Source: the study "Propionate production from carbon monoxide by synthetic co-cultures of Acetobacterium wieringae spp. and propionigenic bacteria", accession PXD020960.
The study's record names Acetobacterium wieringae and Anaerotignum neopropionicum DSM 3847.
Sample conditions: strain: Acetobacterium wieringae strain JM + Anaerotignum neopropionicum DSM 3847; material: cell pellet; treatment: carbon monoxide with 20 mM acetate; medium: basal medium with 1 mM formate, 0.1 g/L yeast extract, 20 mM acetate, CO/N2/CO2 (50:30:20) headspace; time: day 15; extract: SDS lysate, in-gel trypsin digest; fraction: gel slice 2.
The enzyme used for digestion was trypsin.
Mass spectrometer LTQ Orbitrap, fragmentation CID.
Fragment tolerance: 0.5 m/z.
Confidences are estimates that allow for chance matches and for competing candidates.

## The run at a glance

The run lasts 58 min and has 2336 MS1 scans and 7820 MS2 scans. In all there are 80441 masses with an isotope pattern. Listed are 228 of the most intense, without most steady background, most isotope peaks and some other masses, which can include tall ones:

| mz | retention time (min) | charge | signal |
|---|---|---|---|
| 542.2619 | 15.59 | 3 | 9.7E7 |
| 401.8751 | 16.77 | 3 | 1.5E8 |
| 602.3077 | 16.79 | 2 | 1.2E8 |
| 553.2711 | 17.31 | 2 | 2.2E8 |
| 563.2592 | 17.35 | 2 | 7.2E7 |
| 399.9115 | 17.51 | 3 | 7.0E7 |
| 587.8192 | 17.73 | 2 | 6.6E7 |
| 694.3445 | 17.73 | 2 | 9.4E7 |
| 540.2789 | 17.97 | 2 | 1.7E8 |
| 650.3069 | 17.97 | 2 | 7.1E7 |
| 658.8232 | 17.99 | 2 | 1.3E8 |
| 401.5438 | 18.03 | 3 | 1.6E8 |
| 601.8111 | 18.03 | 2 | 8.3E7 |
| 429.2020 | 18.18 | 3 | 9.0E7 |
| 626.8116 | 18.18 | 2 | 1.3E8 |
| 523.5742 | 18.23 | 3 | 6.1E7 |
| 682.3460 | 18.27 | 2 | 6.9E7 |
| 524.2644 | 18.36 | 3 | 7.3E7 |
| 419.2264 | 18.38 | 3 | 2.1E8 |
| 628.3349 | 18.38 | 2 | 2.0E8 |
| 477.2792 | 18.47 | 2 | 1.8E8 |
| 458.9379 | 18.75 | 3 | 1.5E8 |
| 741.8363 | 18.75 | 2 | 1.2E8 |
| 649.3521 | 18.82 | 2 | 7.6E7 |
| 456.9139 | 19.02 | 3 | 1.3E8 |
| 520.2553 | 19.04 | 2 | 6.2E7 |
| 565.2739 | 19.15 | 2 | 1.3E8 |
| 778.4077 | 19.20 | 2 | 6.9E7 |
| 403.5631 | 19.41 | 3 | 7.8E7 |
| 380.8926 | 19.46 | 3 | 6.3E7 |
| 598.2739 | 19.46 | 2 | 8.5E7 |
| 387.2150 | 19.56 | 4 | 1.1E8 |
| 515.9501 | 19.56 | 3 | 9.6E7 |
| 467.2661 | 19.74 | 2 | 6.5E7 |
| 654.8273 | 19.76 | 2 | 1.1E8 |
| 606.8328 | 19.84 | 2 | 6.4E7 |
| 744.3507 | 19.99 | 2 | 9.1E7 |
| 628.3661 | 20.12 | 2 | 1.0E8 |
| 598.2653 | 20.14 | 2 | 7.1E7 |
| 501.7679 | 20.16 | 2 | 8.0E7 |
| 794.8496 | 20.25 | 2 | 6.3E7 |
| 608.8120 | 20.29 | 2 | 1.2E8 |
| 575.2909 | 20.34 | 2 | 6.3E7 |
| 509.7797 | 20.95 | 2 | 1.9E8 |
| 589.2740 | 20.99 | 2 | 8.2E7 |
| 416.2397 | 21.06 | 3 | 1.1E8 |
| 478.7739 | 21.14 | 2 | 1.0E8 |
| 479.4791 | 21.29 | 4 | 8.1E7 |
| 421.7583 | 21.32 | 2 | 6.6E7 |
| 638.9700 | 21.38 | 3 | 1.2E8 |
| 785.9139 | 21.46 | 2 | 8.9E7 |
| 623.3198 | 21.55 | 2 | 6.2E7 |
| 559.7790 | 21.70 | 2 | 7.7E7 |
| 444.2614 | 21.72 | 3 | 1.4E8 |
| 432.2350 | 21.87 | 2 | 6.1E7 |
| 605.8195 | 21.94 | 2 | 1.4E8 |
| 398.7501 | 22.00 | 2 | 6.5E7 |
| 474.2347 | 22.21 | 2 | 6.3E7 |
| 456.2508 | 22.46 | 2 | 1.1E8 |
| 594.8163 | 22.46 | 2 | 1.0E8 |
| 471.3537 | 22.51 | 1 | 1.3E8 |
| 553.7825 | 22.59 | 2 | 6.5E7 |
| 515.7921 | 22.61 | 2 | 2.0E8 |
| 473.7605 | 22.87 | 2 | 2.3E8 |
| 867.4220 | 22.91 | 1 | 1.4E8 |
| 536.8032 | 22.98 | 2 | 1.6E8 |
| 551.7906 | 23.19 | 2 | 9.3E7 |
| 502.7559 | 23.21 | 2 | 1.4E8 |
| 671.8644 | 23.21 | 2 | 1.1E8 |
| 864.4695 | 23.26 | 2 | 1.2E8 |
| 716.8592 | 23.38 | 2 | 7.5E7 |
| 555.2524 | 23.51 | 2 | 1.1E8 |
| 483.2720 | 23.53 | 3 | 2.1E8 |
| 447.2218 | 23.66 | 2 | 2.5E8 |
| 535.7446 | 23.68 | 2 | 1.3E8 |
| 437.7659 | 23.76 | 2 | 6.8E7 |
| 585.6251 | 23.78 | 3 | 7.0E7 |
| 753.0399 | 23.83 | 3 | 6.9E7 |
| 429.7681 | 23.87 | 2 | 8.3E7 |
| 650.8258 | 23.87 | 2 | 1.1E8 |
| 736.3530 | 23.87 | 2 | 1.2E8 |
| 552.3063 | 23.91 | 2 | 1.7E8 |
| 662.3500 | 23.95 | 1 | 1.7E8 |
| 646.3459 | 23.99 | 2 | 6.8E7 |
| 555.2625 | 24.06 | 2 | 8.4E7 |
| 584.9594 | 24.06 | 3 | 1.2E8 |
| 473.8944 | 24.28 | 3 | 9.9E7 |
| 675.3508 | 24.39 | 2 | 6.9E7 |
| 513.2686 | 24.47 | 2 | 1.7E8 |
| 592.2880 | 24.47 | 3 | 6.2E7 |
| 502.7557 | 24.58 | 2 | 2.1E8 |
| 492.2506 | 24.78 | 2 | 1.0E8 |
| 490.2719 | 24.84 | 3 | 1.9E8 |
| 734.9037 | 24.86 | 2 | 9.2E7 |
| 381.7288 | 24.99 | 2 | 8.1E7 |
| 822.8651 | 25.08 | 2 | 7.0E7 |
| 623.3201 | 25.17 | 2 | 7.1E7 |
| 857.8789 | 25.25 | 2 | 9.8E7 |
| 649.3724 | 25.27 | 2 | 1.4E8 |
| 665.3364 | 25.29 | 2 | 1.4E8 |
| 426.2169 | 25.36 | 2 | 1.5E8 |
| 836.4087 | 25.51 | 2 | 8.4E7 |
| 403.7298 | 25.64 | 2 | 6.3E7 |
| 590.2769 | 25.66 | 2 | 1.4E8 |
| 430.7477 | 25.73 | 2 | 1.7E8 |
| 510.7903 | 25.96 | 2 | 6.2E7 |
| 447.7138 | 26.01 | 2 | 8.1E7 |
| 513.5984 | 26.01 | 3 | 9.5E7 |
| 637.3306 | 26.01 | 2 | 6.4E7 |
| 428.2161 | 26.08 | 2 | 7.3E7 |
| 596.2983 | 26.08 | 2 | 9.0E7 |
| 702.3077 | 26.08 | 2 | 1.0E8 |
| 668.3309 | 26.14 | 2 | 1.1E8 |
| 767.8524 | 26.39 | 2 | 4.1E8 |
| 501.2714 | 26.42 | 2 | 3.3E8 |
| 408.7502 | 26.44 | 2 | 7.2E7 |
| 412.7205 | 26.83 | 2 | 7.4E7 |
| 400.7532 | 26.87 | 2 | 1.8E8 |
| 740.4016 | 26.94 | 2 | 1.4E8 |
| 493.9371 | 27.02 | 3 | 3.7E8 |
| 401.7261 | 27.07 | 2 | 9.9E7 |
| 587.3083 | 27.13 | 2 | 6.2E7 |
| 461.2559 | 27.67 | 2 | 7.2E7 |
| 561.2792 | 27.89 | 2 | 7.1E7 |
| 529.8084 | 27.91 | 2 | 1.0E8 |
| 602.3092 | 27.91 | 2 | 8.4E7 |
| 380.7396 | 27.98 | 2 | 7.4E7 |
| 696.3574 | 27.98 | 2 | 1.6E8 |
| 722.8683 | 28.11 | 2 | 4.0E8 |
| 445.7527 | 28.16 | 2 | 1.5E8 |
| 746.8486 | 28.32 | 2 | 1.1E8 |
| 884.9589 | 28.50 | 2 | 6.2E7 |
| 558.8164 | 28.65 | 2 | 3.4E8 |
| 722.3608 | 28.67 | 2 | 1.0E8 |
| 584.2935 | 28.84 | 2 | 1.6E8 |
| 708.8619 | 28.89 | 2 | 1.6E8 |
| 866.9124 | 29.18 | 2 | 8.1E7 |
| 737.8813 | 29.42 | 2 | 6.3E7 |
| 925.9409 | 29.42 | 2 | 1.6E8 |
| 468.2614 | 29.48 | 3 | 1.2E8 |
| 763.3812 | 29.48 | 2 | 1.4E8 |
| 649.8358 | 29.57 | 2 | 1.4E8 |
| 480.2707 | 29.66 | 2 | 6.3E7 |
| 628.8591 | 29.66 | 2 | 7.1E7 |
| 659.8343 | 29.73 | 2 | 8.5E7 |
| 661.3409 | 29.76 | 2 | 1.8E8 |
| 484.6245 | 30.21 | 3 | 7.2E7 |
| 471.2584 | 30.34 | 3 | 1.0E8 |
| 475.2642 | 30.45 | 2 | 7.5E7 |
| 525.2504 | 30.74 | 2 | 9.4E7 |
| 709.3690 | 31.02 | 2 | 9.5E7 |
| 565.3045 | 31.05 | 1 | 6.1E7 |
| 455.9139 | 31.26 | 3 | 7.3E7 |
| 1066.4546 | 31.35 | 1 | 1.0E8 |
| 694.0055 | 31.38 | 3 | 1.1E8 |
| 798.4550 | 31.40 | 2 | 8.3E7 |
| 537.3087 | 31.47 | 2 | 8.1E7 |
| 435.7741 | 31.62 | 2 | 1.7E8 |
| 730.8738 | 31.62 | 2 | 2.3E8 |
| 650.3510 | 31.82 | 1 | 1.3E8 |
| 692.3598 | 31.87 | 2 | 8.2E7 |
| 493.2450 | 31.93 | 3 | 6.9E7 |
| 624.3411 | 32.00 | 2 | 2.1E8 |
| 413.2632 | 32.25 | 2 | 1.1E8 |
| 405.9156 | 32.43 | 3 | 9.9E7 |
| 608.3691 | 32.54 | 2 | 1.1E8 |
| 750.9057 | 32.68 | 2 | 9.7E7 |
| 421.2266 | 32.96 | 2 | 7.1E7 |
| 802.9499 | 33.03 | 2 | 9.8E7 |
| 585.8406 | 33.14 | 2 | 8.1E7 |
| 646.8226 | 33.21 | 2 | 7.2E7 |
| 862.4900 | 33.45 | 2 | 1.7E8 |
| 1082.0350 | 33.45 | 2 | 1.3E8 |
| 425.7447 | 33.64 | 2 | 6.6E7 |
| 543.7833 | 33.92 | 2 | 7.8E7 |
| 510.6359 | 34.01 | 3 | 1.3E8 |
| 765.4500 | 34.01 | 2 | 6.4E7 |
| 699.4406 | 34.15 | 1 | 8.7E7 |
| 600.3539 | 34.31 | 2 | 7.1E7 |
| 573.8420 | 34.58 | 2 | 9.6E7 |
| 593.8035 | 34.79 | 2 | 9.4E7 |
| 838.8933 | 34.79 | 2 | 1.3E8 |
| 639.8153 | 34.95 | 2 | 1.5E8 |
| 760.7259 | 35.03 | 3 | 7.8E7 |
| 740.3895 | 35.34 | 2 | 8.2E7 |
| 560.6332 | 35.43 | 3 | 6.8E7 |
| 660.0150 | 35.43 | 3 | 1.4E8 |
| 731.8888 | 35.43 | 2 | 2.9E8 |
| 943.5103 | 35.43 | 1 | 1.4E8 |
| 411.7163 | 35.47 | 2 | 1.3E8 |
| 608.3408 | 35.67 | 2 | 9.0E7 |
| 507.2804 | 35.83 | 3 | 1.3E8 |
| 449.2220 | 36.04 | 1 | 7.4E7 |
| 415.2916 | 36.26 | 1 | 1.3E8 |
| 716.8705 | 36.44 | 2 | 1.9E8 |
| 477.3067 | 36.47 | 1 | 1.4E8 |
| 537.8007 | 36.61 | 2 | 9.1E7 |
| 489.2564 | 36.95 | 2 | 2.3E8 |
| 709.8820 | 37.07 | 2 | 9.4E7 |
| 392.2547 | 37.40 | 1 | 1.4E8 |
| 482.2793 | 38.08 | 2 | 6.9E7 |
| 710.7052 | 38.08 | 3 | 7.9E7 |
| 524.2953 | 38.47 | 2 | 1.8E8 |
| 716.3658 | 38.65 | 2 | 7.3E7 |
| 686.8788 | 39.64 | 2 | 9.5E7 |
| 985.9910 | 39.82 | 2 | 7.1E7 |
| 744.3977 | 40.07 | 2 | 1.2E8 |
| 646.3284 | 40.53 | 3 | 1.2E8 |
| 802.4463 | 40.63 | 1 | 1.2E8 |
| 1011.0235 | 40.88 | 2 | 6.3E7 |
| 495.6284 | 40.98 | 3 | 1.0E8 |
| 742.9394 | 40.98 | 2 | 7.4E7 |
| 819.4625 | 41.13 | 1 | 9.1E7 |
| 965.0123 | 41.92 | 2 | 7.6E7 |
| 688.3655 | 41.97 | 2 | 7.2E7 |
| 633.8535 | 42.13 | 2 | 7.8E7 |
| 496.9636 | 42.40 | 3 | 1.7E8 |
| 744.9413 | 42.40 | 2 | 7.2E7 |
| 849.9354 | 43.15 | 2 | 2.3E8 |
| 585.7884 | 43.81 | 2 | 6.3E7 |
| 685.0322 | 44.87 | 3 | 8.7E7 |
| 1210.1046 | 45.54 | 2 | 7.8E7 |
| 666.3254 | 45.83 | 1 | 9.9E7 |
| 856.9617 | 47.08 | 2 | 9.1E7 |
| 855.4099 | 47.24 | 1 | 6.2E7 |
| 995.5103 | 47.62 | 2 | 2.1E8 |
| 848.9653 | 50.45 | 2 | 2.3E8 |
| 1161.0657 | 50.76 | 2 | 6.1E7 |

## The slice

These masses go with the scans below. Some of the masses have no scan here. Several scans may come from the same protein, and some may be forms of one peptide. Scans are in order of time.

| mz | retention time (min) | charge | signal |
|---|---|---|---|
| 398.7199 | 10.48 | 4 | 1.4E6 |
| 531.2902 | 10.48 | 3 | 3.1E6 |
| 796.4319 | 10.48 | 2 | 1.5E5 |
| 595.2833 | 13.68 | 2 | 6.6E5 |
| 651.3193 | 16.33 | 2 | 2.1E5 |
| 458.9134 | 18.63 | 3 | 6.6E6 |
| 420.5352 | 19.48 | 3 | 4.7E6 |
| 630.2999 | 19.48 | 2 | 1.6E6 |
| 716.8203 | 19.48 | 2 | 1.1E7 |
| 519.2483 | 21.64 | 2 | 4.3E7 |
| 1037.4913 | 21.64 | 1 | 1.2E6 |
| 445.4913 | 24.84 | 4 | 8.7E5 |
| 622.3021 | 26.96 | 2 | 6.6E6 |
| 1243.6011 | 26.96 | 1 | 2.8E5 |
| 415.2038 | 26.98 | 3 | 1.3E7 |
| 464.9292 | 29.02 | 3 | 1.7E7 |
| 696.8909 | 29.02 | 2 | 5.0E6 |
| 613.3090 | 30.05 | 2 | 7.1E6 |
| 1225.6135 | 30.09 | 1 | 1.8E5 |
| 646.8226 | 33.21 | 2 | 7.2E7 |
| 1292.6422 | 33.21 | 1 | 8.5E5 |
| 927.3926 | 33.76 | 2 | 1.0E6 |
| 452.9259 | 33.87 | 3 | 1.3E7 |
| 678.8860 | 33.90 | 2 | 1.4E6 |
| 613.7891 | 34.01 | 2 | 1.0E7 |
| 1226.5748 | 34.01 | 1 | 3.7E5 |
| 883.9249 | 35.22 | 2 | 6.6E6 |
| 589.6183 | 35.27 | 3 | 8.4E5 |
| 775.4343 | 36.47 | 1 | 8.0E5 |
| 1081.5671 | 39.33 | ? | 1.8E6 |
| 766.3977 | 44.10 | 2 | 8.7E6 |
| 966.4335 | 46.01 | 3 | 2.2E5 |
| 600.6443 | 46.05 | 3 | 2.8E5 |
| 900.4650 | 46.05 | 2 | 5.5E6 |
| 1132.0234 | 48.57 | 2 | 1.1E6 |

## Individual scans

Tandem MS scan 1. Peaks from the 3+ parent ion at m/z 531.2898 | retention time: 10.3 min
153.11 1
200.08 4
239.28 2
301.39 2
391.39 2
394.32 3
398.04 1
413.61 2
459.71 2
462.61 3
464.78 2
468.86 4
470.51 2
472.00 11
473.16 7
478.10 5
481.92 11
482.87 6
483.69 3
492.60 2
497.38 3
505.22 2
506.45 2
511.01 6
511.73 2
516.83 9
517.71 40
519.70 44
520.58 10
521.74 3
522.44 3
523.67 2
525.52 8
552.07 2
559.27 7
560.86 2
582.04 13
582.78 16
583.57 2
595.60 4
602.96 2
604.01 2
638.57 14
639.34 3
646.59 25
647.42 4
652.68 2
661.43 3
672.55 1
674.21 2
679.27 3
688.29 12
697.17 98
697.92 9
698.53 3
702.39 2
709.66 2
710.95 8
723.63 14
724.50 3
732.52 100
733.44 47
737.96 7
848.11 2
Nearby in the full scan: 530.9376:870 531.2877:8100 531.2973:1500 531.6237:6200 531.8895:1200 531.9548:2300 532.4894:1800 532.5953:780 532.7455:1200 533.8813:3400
Call: KATEEAPARPAPTPR - almost certain, 99%
Marked peaks:
ion	m/z
y6	638.57
y9++	481.92
y10++	517.71
y11++	582.04
y12++	646.59
y13++	697.17
y14++	732.52
b2	200.08
b5	559.27
y14-H2O++	723.63
y13-H2O++ or y13-NH3++	688.29

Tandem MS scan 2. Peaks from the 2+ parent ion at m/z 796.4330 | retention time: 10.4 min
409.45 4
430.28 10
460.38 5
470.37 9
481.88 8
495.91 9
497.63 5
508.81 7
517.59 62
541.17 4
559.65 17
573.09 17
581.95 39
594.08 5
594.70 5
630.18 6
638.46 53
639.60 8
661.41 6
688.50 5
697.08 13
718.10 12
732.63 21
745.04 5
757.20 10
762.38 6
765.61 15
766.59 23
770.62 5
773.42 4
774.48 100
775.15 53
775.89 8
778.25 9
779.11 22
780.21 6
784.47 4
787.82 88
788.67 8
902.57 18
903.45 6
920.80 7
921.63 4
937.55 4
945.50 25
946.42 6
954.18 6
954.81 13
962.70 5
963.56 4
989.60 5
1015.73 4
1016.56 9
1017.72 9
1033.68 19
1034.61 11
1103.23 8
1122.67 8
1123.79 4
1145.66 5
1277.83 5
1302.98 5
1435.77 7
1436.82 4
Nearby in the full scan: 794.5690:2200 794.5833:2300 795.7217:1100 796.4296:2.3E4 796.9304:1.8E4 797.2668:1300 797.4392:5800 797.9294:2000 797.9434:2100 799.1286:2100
The same neutral mass as scan 1, at another charge and at about the same time. Recurring here: that scan's y6, y9++, y10++, y11++, y13++ and y14++.
Call: KATEEAPARPAPTPR - almost certain, 99%
Marked peaks:
ion	m/z
y4	470.37
y6	638.46
y9	962.70
y9++	481.88
y10	1033.68
y10++	517.59
y11++	581.95
y13++	697.08
y14++	732.63
b4	430.28
b11	1122.67
y10-H2O	1015.73
y10-NH3	1016.56
y11-NH3	1145.66
y11-H2O++	573.09
b9-NH3	937.55
precursor-H2O++	787.82
y6 M+1	639.60
b11 M+1	1123.79

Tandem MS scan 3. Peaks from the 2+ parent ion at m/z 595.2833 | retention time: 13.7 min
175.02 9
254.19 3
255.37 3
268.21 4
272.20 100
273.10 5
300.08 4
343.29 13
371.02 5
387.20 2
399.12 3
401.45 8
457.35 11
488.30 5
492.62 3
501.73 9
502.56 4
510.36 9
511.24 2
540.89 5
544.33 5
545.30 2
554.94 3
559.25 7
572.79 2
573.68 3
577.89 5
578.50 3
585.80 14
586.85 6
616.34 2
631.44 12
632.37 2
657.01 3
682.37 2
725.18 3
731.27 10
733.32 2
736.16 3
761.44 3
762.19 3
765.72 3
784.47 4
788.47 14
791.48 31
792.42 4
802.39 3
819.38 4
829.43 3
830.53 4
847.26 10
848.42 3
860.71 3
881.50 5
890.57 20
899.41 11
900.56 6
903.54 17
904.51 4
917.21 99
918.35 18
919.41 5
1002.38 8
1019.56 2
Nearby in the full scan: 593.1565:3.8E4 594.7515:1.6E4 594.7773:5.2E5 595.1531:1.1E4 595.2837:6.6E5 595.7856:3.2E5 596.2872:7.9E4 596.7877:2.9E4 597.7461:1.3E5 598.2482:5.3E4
Call: AVEVC[Carbamidomethyl]SSNPAR - almost certain, 98%
Marked peaks:
ion	m/z
y1	175.02
y3	343.29
y4	457.35
y5	544.33
y6	631.44
y7	791.48
y8	890.57
y9	1019.56
y9++	510.36
b5	559.25
b7	733.32
b8	847.26
y9-NH3	1002.38
b8-H2O	829.43
b8-NH3	830.53
a3	272.20
y6 M+1	632.37
y7 M+1	792.42
b8 M+1	848.42

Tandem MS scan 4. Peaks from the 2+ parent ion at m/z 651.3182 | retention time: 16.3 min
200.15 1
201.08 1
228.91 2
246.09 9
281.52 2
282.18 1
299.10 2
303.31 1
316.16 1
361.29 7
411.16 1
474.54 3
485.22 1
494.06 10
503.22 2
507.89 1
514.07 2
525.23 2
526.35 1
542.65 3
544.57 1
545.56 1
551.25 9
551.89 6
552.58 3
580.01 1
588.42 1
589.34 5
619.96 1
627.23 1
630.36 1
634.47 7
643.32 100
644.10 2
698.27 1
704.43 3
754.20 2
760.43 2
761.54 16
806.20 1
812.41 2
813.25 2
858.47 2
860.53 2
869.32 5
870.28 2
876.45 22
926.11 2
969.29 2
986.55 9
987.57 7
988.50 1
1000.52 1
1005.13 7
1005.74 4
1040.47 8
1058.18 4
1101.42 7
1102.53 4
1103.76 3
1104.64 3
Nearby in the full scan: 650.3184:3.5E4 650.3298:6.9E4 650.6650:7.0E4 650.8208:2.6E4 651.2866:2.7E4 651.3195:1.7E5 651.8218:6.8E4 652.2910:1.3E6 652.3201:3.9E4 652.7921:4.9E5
Call: TVDPETDQIQR - highly likely, 95%
Marked peaks:
ion	m/z
y6	760.43
y8	986.55
y8++	494.06
y9	1101.42
y9++	551.25
b6	643.32
b8-NH3	869.32
b8-NH3 M+1	870.28
y8 M+1	987.57
y9 M+1	1102.53

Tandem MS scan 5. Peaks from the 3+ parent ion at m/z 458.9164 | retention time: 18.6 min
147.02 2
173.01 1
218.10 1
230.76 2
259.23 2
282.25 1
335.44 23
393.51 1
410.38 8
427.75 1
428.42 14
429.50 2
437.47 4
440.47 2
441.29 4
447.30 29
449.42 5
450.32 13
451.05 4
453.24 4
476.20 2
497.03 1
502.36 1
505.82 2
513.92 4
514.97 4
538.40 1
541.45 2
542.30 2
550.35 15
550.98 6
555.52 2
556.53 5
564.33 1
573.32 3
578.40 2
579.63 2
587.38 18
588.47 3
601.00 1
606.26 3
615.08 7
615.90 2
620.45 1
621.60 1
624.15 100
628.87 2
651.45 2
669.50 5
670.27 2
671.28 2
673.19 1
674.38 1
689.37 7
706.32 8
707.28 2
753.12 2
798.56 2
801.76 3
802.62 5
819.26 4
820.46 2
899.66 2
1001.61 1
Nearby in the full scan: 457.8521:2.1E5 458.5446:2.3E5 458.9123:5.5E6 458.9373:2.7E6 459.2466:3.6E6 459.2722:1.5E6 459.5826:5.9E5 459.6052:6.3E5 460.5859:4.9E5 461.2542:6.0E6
Call: unknown

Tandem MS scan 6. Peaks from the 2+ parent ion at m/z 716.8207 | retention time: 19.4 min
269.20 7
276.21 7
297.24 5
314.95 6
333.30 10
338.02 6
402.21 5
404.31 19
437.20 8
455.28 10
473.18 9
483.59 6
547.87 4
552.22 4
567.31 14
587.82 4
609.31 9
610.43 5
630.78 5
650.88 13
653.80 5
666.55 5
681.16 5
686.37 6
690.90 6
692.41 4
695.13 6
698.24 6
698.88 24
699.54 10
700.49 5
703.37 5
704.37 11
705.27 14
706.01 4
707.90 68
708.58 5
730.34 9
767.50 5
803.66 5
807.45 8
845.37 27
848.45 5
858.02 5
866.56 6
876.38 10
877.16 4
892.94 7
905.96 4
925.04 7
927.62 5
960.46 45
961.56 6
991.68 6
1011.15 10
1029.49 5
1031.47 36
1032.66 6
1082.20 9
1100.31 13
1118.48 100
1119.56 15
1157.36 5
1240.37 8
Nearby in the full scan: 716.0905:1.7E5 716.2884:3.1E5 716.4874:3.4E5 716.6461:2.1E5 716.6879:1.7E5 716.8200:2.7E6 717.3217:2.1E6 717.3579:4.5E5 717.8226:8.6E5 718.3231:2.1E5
Call: GGTVSADDYYAGTR - almost certain, 99%
Marked peaks:
ion	m/z
y2	276.21
y3	333.30
y4	404.31
y5	567.31
y6	730.34
y7	845.37
y8	960.46
y9	1031.47
y10	1118.48
y11++	609.31
b5	402.21
b6	473.18
b8	703.37
b10	1029.49
b12	1157.36
y12-H2O++	650.88
b4-H2O	297.24
b6-H2O	455.28
b9-H2O	848.45
precursor-H2O++	707.90
y8 M+1	961.56
y9 M+1	1032.66
y10 M+1	1119.56

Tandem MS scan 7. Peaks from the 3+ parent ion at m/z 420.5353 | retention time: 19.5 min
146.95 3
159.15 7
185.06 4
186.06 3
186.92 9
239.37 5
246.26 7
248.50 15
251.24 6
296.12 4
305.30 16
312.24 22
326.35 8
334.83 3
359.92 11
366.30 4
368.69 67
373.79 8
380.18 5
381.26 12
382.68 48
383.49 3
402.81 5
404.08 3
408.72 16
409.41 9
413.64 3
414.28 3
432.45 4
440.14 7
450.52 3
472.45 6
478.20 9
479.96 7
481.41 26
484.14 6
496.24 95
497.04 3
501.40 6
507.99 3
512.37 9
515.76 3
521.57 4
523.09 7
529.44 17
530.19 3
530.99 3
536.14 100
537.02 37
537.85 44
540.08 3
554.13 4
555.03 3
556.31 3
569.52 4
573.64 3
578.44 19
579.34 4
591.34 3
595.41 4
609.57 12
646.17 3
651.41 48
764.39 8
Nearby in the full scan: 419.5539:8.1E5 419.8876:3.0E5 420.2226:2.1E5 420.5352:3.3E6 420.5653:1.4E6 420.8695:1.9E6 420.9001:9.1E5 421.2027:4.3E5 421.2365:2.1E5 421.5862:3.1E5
Call: DVHGELLDSM[Oxidation]K - almost certain, 99%
Marked peaks:
ion	m/z
y3	381.26
y4	496.24
y5	609.57
y5++	305.30
b4	409.41
b6	651.41
b6++	326.35
b7	764.39
y4-H2O	478.20
b7-H2O++	373.79
b7++ or y10+++	382.68
y4 M+1	497.04

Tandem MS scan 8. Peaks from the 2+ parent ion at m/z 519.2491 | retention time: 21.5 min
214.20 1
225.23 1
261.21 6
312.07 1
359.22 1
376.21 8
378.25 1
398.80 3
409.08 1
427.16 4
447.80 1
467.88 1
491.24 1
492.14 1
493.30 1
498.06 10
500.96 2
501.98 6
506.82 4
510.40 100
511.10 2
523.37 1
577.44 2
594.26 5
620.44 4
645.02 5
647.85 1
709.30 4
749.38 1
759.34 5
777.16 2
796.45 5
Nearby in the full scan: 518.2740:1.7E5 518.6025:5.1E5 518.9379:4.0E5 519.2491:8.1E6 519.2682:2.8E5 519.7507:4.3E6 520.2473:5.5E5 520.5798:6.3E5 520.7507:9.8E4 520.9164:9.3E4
Call: QLSDAFDNK - almost certain, 99%
Marked peaks:
ion	m/z
y2	261.21
y3	376.21
y5	594.26
y6	709.30
y7	796.45
y7++	398.80
b4-NH3	427.16
b5-NH3	498.06
b7-H2O	759.34
precursor-H2O++	510.40

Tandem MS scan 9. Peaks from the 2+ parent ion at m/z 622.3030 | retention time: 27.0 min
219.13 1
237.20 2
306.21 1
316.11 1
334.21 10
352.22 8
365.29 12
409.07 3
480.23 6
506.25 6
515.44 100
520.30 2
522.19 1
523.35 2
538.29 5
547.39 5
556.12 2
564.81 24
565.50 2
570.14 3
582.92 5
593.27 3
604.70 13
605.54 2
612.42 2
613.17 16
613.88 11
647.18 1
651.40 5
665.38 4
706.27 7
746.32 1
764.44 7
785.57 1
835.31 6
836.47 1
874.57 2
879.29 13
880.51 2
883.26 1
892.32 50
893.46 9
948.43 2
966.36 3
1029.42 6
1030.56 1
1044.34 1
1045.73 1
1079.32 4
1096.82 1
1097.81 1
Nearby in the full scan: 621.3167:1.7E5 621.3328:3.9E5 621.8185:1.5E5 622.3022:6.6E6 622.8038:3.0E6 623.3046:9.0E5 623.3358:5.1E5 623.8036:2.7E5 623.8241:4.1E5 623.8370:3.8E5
Relative to scan 7, this peptide measures about 15.99 Da lighter. Shared peaks include scan 7's b4, b6 and b7. Shifted by that mass: scan 7's y3 to 365.29, y4 to 480.23, y5 to 593.27.
Call: DVHGELLDSMK - almost certain, 99%
Marked peaks:
ion	m/z
y3	365.29
y4	480.23
y5	593.27
y6	706.27
y7	835.31
y8	892.32
y9	1029.42
y9++	515.44
y10++	564.81
b3	352.22
b4	409.07
b5	538.29
b6	651.40
b7	764.44
b8	879.29
b9	966.36
y9-H2O++	506.25
b3-H2O	334.21
b5-H2O	520.30
b10-H2O	1079.32
precursor-H2O++	613.17
y7 M+1	836.47
y8 M+1	893.46
y9 M+1	1030.56

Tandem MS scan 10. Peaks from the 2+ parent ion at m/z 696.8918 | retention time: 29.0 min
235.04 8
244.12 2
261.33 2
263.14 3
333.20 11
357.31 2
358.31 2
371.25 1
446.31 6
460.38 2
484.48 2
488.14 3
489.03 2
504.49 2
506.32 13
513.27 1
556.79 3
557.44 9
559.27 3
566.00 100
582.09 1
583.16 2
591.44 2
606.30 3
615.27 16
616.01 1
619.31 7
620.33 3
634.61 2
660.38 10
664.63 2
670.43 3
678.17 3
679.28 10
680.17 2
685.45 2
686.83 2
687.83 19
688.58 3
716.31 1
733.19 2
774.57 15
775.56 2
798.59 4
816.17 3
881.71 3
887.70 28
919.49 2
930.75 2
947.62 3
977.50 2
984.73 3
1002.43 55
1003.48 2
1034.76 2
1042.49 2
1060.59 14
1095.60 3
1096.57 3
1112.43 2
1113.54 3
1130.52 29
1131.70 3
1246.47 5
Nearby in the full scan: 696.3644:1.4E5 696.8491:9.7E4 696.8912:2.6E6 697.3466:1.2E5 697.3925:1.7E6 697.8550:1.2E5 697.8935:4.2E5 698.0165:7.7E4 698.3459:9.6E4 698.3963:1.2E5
Call: YVKDLNTLIGEK - almost certain, 99%
Marked peaks:
ion	m/z
y3	333.20
y4	446.31
y5	559.27
y6	660.38
y7	774.57
y8	887.70
y9	1002.43
y10	1130.52
y10++	566.00
b2	263.14
b4	506.32
b5	619.31
b6	733.19
b8	947.62
b9	1060.59
b11	1246.47
y10-NH3	1113.54
b4-H2O	488.14
b9-H2O	1042.49
a2	235.04
a5	591.44
precursor-H2O++	687.83
b5 M+1	620.33
y7 M+1	775.56
y9 M+1	1003.48
y10 M+1	1131.70

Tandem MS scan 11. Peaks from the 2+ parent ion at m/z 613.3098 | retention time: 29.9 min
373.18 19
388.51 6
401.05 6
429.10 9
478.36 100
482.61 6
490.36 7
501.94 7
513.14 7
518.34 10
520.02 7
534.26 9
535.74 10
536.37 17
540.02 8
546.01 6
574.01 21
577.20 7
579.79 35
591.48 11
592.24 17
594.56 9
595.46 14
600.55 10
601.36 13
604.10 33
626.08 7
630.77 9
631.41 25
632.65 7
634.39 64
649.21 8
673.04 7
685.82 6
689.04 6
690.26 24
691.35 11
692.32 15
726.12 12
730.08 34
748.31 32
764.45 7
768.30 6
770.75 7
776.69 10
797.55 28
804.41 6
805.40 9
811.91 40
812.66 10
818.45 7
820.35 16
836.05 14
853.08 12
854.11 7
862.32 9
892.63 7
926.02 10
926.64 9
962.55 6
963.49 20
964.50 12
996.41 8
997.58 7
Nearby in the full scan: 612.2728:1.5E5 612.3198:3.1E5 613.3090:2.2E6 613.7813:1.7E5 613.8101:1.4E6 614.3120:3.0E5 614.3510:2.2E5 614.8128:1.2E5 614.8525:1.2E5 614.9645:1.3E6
Call: EAVEYGVPSFK - highly likely, 95%
Marked peaks:
ion	m/z
y4	478.36
y6	634.39
y7	797.55
y8	926.64
b4	429.10
b5	592.24
b6	649.21
b7	748.31
b6-H2O	631.41
precursor-H2O++	604.10

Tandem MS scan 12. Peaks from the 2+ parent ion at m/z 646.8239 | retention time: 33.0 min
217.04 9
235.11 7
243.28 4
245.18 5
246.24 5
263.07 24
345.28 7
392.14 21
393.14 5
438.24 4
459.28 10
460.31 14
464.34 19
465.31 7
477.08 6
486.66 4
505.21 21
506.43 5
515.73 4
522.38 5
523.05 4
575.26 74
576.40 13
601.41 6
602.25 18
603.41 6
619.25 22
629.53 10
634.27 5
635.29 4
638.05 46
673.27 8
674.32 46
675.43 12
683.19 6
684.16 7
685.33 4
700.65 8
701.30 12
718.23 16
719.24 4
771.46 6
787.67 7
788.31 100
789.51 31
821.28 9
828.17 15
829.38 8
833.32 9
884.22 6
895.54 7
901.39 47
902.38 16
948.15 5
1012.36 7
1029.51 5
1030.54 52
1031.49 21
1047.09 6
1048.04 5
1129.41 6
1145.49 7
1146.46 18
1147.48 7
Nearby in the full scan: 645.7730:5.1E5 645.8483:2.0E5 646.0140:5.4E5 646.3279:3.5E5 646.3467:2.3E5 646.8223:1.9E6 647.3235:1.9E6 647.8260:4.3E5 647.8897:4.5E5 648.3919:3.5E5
Call: FDELNVDDVVK - almost certain, 99%
Marked peaks:
ion	m/z
y3	345.28
y4	460.31
y5	575.26
y6	674.32
y7	788.31
y8	901.39
y9	1030.54
y9++	515.73
y10	1145.49
b2	263.07
b3	392.14
b4	505.21
b5	619.25
b6	718.23
b7	833.32
b10	1146.46
b2-H2O	245.18
b5-NH3	602.25
b6-NH3	701.30
b9-H2O	1029.51
b10-NH3	1129.41
a2	235.11
precursor-H2O++	638.05
b3 M+1	393.14
y5 M+1	576.40
b5-NH3 M+1	603.41
y6 M+1	675.43
b6 M+1	719.24
y8 M+1	902.38
y9 M+1	1031.49
b10 M+1	1147.48

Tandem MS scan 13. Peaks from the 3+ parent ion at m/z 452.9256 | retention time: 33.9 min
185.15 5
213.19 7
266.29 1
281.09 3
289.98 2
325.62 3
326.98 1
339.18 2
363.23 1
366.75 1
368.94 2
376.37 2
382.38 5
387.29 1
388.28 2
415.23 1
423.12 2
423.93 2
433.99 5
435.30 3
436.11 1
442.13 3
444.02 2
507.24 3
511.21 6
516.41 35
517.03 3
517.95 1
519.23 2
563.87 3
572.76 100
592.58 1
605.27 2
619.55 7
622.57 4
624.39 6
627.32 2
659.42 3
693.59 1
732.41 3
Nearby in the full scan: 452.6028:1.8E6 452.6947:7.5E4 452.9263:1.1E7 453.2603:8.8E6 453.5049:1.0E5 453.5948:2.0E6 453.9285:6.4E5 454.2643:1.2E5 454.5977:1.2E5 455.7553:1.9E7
Call: LVLPGAIDAHTHL - almost certain, 99%
Marked peaks:
ion	m/z
y4	507.24
y10++	516.41
y11++	572.76
y12++	622.57
b2	213.19
a2	185.15

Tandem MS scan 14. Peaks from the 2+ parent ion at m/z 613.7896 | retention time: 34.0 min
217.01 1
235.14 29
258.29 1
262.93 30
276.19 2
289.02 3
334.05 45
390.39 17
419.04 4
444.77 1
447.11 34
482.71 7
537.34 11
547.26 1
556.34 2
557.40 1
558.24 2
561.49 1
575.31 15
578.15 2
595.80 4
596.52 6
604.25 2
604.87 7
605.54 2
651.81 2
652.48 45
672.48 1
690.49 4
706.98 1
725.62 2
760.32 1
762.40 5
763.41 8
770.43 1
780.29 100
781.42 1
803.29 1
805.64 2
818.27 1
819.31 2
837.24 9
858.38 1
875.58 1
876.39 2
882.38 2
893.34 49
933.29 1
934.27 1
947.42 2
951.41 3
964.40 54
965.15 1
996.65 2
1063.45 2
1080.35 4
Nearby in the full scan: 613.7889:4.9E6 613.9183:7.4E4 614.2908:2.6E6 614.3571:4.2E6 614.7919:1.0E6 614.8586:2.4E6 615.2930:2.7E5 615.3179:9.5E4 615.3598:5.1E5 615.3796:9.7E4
Call: DFALQDFNEK - almost certain, 99%
Marked peaks:
ion	m/z
y2	276.19
y4	537.34
y5	652.48
y6	780.29
y7	893.34
y8	964.40
y8++	482.71
y9++	556.34
b2	262.93
b3	334.05
b4	447.11
b5	575.31
b6	690.49
b7	837.24
b8	951.41
b9	1080.35
y6-H2O	762.40
y6-NH3	763.41
b7-H2O	819.31
a2	235.14
a4	419.04
y3 or y6++	390.39
precursor-H2O++	604.87
y6 M+1	781.42

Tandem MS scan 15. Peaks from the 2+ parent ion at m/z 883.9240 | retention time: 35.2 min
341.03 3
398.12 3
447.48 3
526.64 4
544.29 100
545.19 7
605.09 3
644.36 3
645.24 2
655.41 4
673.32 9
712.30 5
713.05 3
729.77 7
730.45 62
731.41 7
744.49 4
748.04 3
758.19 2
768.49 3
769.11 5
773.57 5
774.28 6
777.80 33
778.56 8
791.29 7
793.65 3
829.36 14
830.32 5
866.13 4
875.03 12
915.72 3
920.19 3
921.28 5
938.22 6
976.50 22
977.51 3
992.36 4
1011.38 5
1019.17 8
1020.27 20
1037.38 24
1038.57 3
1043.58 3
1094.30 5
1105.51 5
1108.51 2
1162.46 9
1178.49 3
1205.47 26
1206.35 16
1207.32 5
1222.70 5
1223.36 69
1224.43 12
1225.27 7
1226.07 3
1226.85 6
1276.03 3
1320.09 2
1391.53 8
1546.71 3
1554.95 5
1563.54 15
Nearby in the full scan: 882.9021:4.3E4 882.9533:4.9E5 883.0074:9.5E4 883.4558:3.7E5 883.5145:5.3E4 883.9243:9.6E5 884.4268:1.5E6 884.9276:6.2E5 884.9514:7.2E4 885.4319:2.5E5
Call: LVYDNGEFVGEPGWGK - almost certain, 99%
Marked peaks:
ion	m/z
y5	544.29
y6	673.32
y7	730.45
y8	829.36
y9	976.50
y10	1105.51
y11	1162.46
y13	1391.53
y14++	777.80
b5	605.09
b7	791.29
b8	938.22
b9	1037.38
b10	1094.30
b11	1223.36
b14	1563.54
y6-H2O	655.41
y7-H2O	712.30
b6-H2O	644.36
b7-NH3	774.28
b8-NH3	921.28
b9-NH3	1020.27
b11-H2O	1205.47
b14-NH3	1546.71
precursor-H2O++	875.03
y5 M+1	545.19
y7 M+1	731.41
y8 M+1	830.32
y9 M+1	977.51
b9 M+1	1038.57
b11-H2O M+1	1206.35
b11 M+1	1224.43

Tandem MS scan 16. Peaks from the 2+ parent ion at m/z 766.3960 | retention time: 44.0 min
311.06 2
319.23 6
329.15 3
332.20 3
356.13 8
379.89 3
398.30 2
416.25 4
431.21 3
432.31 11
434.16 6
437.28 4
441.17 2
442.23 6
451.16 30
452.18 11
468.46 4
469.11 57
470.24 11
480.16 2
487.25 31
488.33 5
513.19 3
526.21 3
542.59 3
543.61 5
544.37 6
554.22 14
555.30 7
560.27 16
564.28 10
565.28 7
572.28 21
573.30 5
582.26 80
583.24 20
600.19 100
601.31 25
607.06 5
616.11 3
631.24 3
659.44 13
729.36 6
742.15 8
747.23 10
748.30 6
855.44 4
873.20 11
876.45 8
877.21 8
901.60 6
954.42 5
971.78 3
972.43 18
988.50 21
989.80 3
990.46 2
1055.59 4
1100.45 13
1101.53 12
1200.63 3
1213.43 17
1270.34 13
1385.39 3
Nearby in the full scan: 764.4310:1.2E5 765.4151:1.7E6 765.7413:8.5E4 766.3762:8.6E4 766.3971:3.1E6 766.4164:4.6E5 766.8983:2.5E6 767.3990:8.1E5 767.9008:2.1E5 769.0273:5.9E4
Call: SDEVLSELVQLGDK - almost certain, 99%
Marked peaks:
ion	m/z
y3	319.23
y4	432.31
y5	560.27
y6	659.44
y8	901.60
y8++	451.16
y9	988.50
y11	1200.63
b3	332.20
b4	431.21
b5	544.37
b6	631.24
b8	873.20
b9	972.43
b10	1100.45
b11	1213.43
b12	1270.34
b5-H2O	526.21
b7-H2O	742.15
b8-H2O	855.44
b9-H2O	954.42

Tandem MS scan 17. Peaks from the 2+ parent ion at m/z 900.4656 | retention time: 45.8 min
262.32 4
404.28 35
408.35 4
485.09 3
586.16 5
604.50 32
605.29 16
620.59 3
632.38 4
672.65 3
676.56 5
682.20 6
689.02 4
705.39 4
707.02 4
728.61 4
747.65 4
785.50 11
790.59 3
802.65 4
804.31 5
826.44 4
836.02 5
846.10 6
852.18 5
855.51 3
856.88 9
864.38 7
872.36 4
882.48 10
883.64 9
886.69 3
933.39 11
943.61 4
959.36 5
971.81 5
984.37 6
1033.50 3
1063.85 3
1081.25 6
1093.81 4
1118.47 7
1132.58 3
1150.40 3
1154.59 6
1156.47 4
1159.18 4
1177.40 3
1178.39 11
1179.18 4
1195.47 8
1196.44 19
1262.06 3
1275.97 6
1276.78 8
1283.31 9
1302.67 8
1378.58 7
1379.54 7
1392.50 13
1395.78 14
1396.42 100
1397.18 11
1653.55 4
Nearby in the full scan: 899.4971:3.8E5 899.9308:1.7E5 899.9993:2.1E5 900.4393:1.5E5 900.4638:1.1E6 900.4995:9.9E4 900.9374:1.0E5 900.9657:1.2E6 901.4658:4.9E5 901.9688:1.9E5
Call: DGIIVAIGNDLSDIPC[Carbamidomethyl]K - highly likely, 90%
Marked peaks:
ion	m/z
y3	404.28
y5	632.38
y10	1118.47
y12	1302.67
b7	682.20
b13	1283.31
b14	1396.42
b16	1653.55
b12-H2O	1150.40
b14-H2O	1378.58

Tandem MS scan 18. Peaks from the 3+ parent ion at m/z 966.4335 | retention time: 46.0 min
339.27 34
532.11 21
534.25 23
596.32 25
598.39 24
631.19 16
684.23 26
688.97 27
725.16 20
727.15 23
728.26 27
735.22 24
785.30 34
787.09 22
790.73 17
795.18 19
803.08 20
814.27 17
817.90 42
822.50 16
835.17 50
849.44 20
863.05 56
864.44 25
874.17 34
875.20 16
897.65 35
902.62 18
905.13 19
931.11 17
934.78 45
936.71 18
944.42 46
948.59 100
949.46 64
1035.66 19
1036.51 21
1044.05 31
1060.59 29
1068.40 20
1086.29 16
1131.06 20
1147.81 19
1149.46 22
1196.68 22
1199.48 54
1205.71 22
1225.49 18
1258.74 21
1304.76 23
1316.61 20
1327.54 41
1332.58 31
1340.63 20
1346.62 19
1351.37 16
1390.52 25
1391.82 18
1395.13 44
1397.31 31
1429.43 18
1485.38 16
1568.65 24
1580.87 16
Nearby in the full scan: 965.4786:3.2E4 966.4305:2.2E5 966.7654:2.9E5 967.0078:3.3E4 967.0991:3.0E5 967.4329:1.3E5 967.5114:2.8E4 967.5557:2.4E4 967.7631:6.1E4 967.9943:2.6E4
Call: not identified

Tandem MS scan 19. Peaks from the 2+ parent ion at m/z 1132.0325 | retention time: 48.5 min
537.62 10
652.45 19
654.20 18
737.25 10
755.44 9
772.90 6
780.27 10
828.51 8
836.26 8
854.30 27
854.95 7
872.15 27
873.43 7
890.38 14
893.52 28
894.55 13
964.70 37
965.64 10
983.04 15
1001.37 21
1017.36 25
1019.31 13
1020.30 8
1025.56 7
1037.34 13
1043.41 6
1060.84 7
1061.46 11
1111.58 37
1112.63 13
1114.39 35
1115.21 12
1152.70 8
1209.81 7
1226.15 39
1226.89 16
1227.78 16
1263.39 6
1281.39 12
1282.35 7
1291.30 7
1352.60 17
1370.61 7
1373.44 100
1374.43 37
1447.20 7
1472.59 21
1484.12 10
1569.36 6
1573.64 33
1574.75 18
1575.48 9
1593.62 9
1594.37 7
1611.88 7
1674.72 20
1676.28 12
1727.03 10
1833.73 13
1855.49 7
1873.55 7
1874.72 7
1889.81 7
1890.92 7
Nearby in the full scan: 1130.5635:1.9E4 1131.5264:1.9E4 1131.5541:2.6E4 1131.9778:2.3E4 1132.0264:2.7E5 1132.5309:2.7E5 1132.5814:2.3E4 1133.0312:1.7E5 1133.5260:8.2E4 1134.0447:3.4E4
Relative to scan 14, this peptide measures about 1036.49 Da heavier. Shared peaks include that scan's y5, y6, y7 and y8. Shifted by that mass: scan 14's b3 to 1370.61 (b14 here), b5 to 1611.88 (b16 here), b7 to 1873.55 (b18 here), y4 to 1573.64 (y13 here).
Call: AAAC[Carbamidomethyl]GGTTTVFDFALQDFNEK - highly likely, 90%
Marked peaks:
ion	m/z
y5	652.45
y6	780.27
y7	893.52
y8	964.70
y9	1111.58
y10	1226.15
y11	1373.44
y12	1472.59
y12++	737.25
y13	1573.64
y14	1674.72
y17	1889.81
y18++	1025.56
y19++	1061.46
b10	890.38
b11	1037.34
b12	1152.70
b14	1370.61
b16	1611.88
b18	1873.55
b11-H2O	1019.31
b13-H2O	1281.39
b14-H2O	1352.60
b16-H2O	1593.62
y7 M+1	894.55
y8 M+1	965.64
b11-H2O M+1	1020.30
y9 M+1	1112.63
b13-H2O M+1	1282.35
y11 M+1	1374.43
y13 M+1	1574.75
b18 M+1	1874.72
y17 M+1	1890.92

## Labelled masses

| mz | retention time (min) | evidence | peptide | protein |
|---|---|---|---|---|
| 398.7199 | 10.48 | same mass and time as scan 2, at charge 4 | KATEEAPARPAPTPR | ispH |
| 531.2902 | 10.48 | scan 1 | KATEEAPARPAPTPR | ispH |
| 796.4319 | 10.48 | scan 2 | KATEEAPARPAPTPR | ispH |
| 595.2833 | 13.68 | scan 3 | AVEVC[Carbamidomethyl]SSNPAR | hyuA |
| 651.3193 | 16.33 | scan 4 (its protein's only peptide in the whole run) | TVDPETDQIQR | hemZ (rests on one peptide) |
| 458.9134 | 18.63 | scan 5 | not assigned | - |
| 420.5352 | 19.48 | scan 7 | DVHGELLDSM[Oxidation]K | hyuA |
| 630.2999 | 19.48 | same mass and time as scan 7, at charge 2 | DVHGELLDSM[Oxidation]K | hyuA |
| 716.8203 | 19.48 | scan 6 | GGTVSADDYYAGTR | hyuA |
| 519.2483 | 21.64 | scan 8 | QLSDAFDNK | ispH |
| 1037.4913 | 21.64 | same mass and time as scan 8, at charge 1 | QLSDAFDNK | ispH |
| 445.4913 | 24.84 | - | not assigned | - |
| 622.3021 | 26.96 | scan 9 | DVHGELLDSMK | hyuA |
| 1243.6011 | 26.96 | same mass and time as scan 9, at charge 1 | DVHGELLDSMK | hyuA |
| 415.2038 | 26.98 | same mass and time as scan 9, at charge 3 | DVHGELLDSMK | hyuA |
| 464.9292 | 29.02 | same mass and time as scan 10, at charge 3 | YVKDLNTLIGEK | ispH |
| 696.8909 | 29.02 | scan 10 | YVKDLNTLIGEK | ispH |
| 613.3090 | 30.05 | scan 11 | EAVEYGVPSFK | hyuA |
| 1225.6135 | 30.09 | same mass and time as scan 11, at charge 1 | EAVEYGVPSFK | hyuA |
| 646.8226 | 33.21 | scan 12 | FDELNVDDVVK | ispH |
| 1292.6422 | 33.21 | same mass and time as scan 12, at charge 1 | FDELNVDDVVK | ispH |
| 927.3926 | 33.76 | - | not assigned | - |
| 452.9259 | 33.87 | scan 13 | LVLPGAIDAHTHL | hyuA |
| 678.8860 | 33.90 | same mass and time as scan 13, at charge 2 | LVLPGAIDAHTHL | hyuA |
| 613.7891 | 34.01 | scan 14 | DFALQDFNEK | hyuA |
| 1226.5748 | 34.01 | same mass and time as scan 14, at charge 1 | DFALQDFNEK | hyuA |
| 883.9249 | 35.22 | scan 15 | LVYDNGEFVGEPGWGK | hyuA |
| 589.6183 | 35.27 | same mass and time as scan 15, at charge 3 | LVYDNGEFVGEPGWGK | hyuA |
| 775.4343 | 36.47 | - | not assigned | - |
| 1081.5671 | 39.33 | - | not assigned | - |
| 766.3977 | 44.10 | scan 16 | SDEVLSELVQLGDK | ispH |
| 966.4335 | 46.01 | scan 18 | not assigned | - |
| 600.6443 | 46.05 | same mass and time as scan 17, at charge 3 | DGIIVAIGNDLSDIPC[Carbamidomethyl]K | hyuA |
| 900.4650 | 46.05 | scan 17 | DGIIVAIGNDLSDIPC[Carbamidomethyl]K | hyuA |
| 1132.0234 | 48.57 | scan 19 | AAAC[Carbamidomethyl]GGTTTVFDFALQDFNEK | hyuA |

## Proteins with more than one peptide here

- Scans 1, 2, 8, 10, 12 and 16: 5 peptides of 4-hydroxy-3-methylbut-2-enyl diphosphate reductase (ispH, A0A1F2PHE8, Acetobacterium wieringae). These scans cover residues 370-383, 413-421, 456-467, 509-519 and 669-683 of its 751 residues.
- Scans 3, 6, 7, 9, 11, 13, 14, 15, 17 and 19: 9 peptides of D-hydantoinase (hyuA, A0A136WDC0, Anaerotignum neopropionicum). These scans cover residues 25-41, 50-62, 67-101, 129-150, 358-368 and 429-444 of its 452 residues.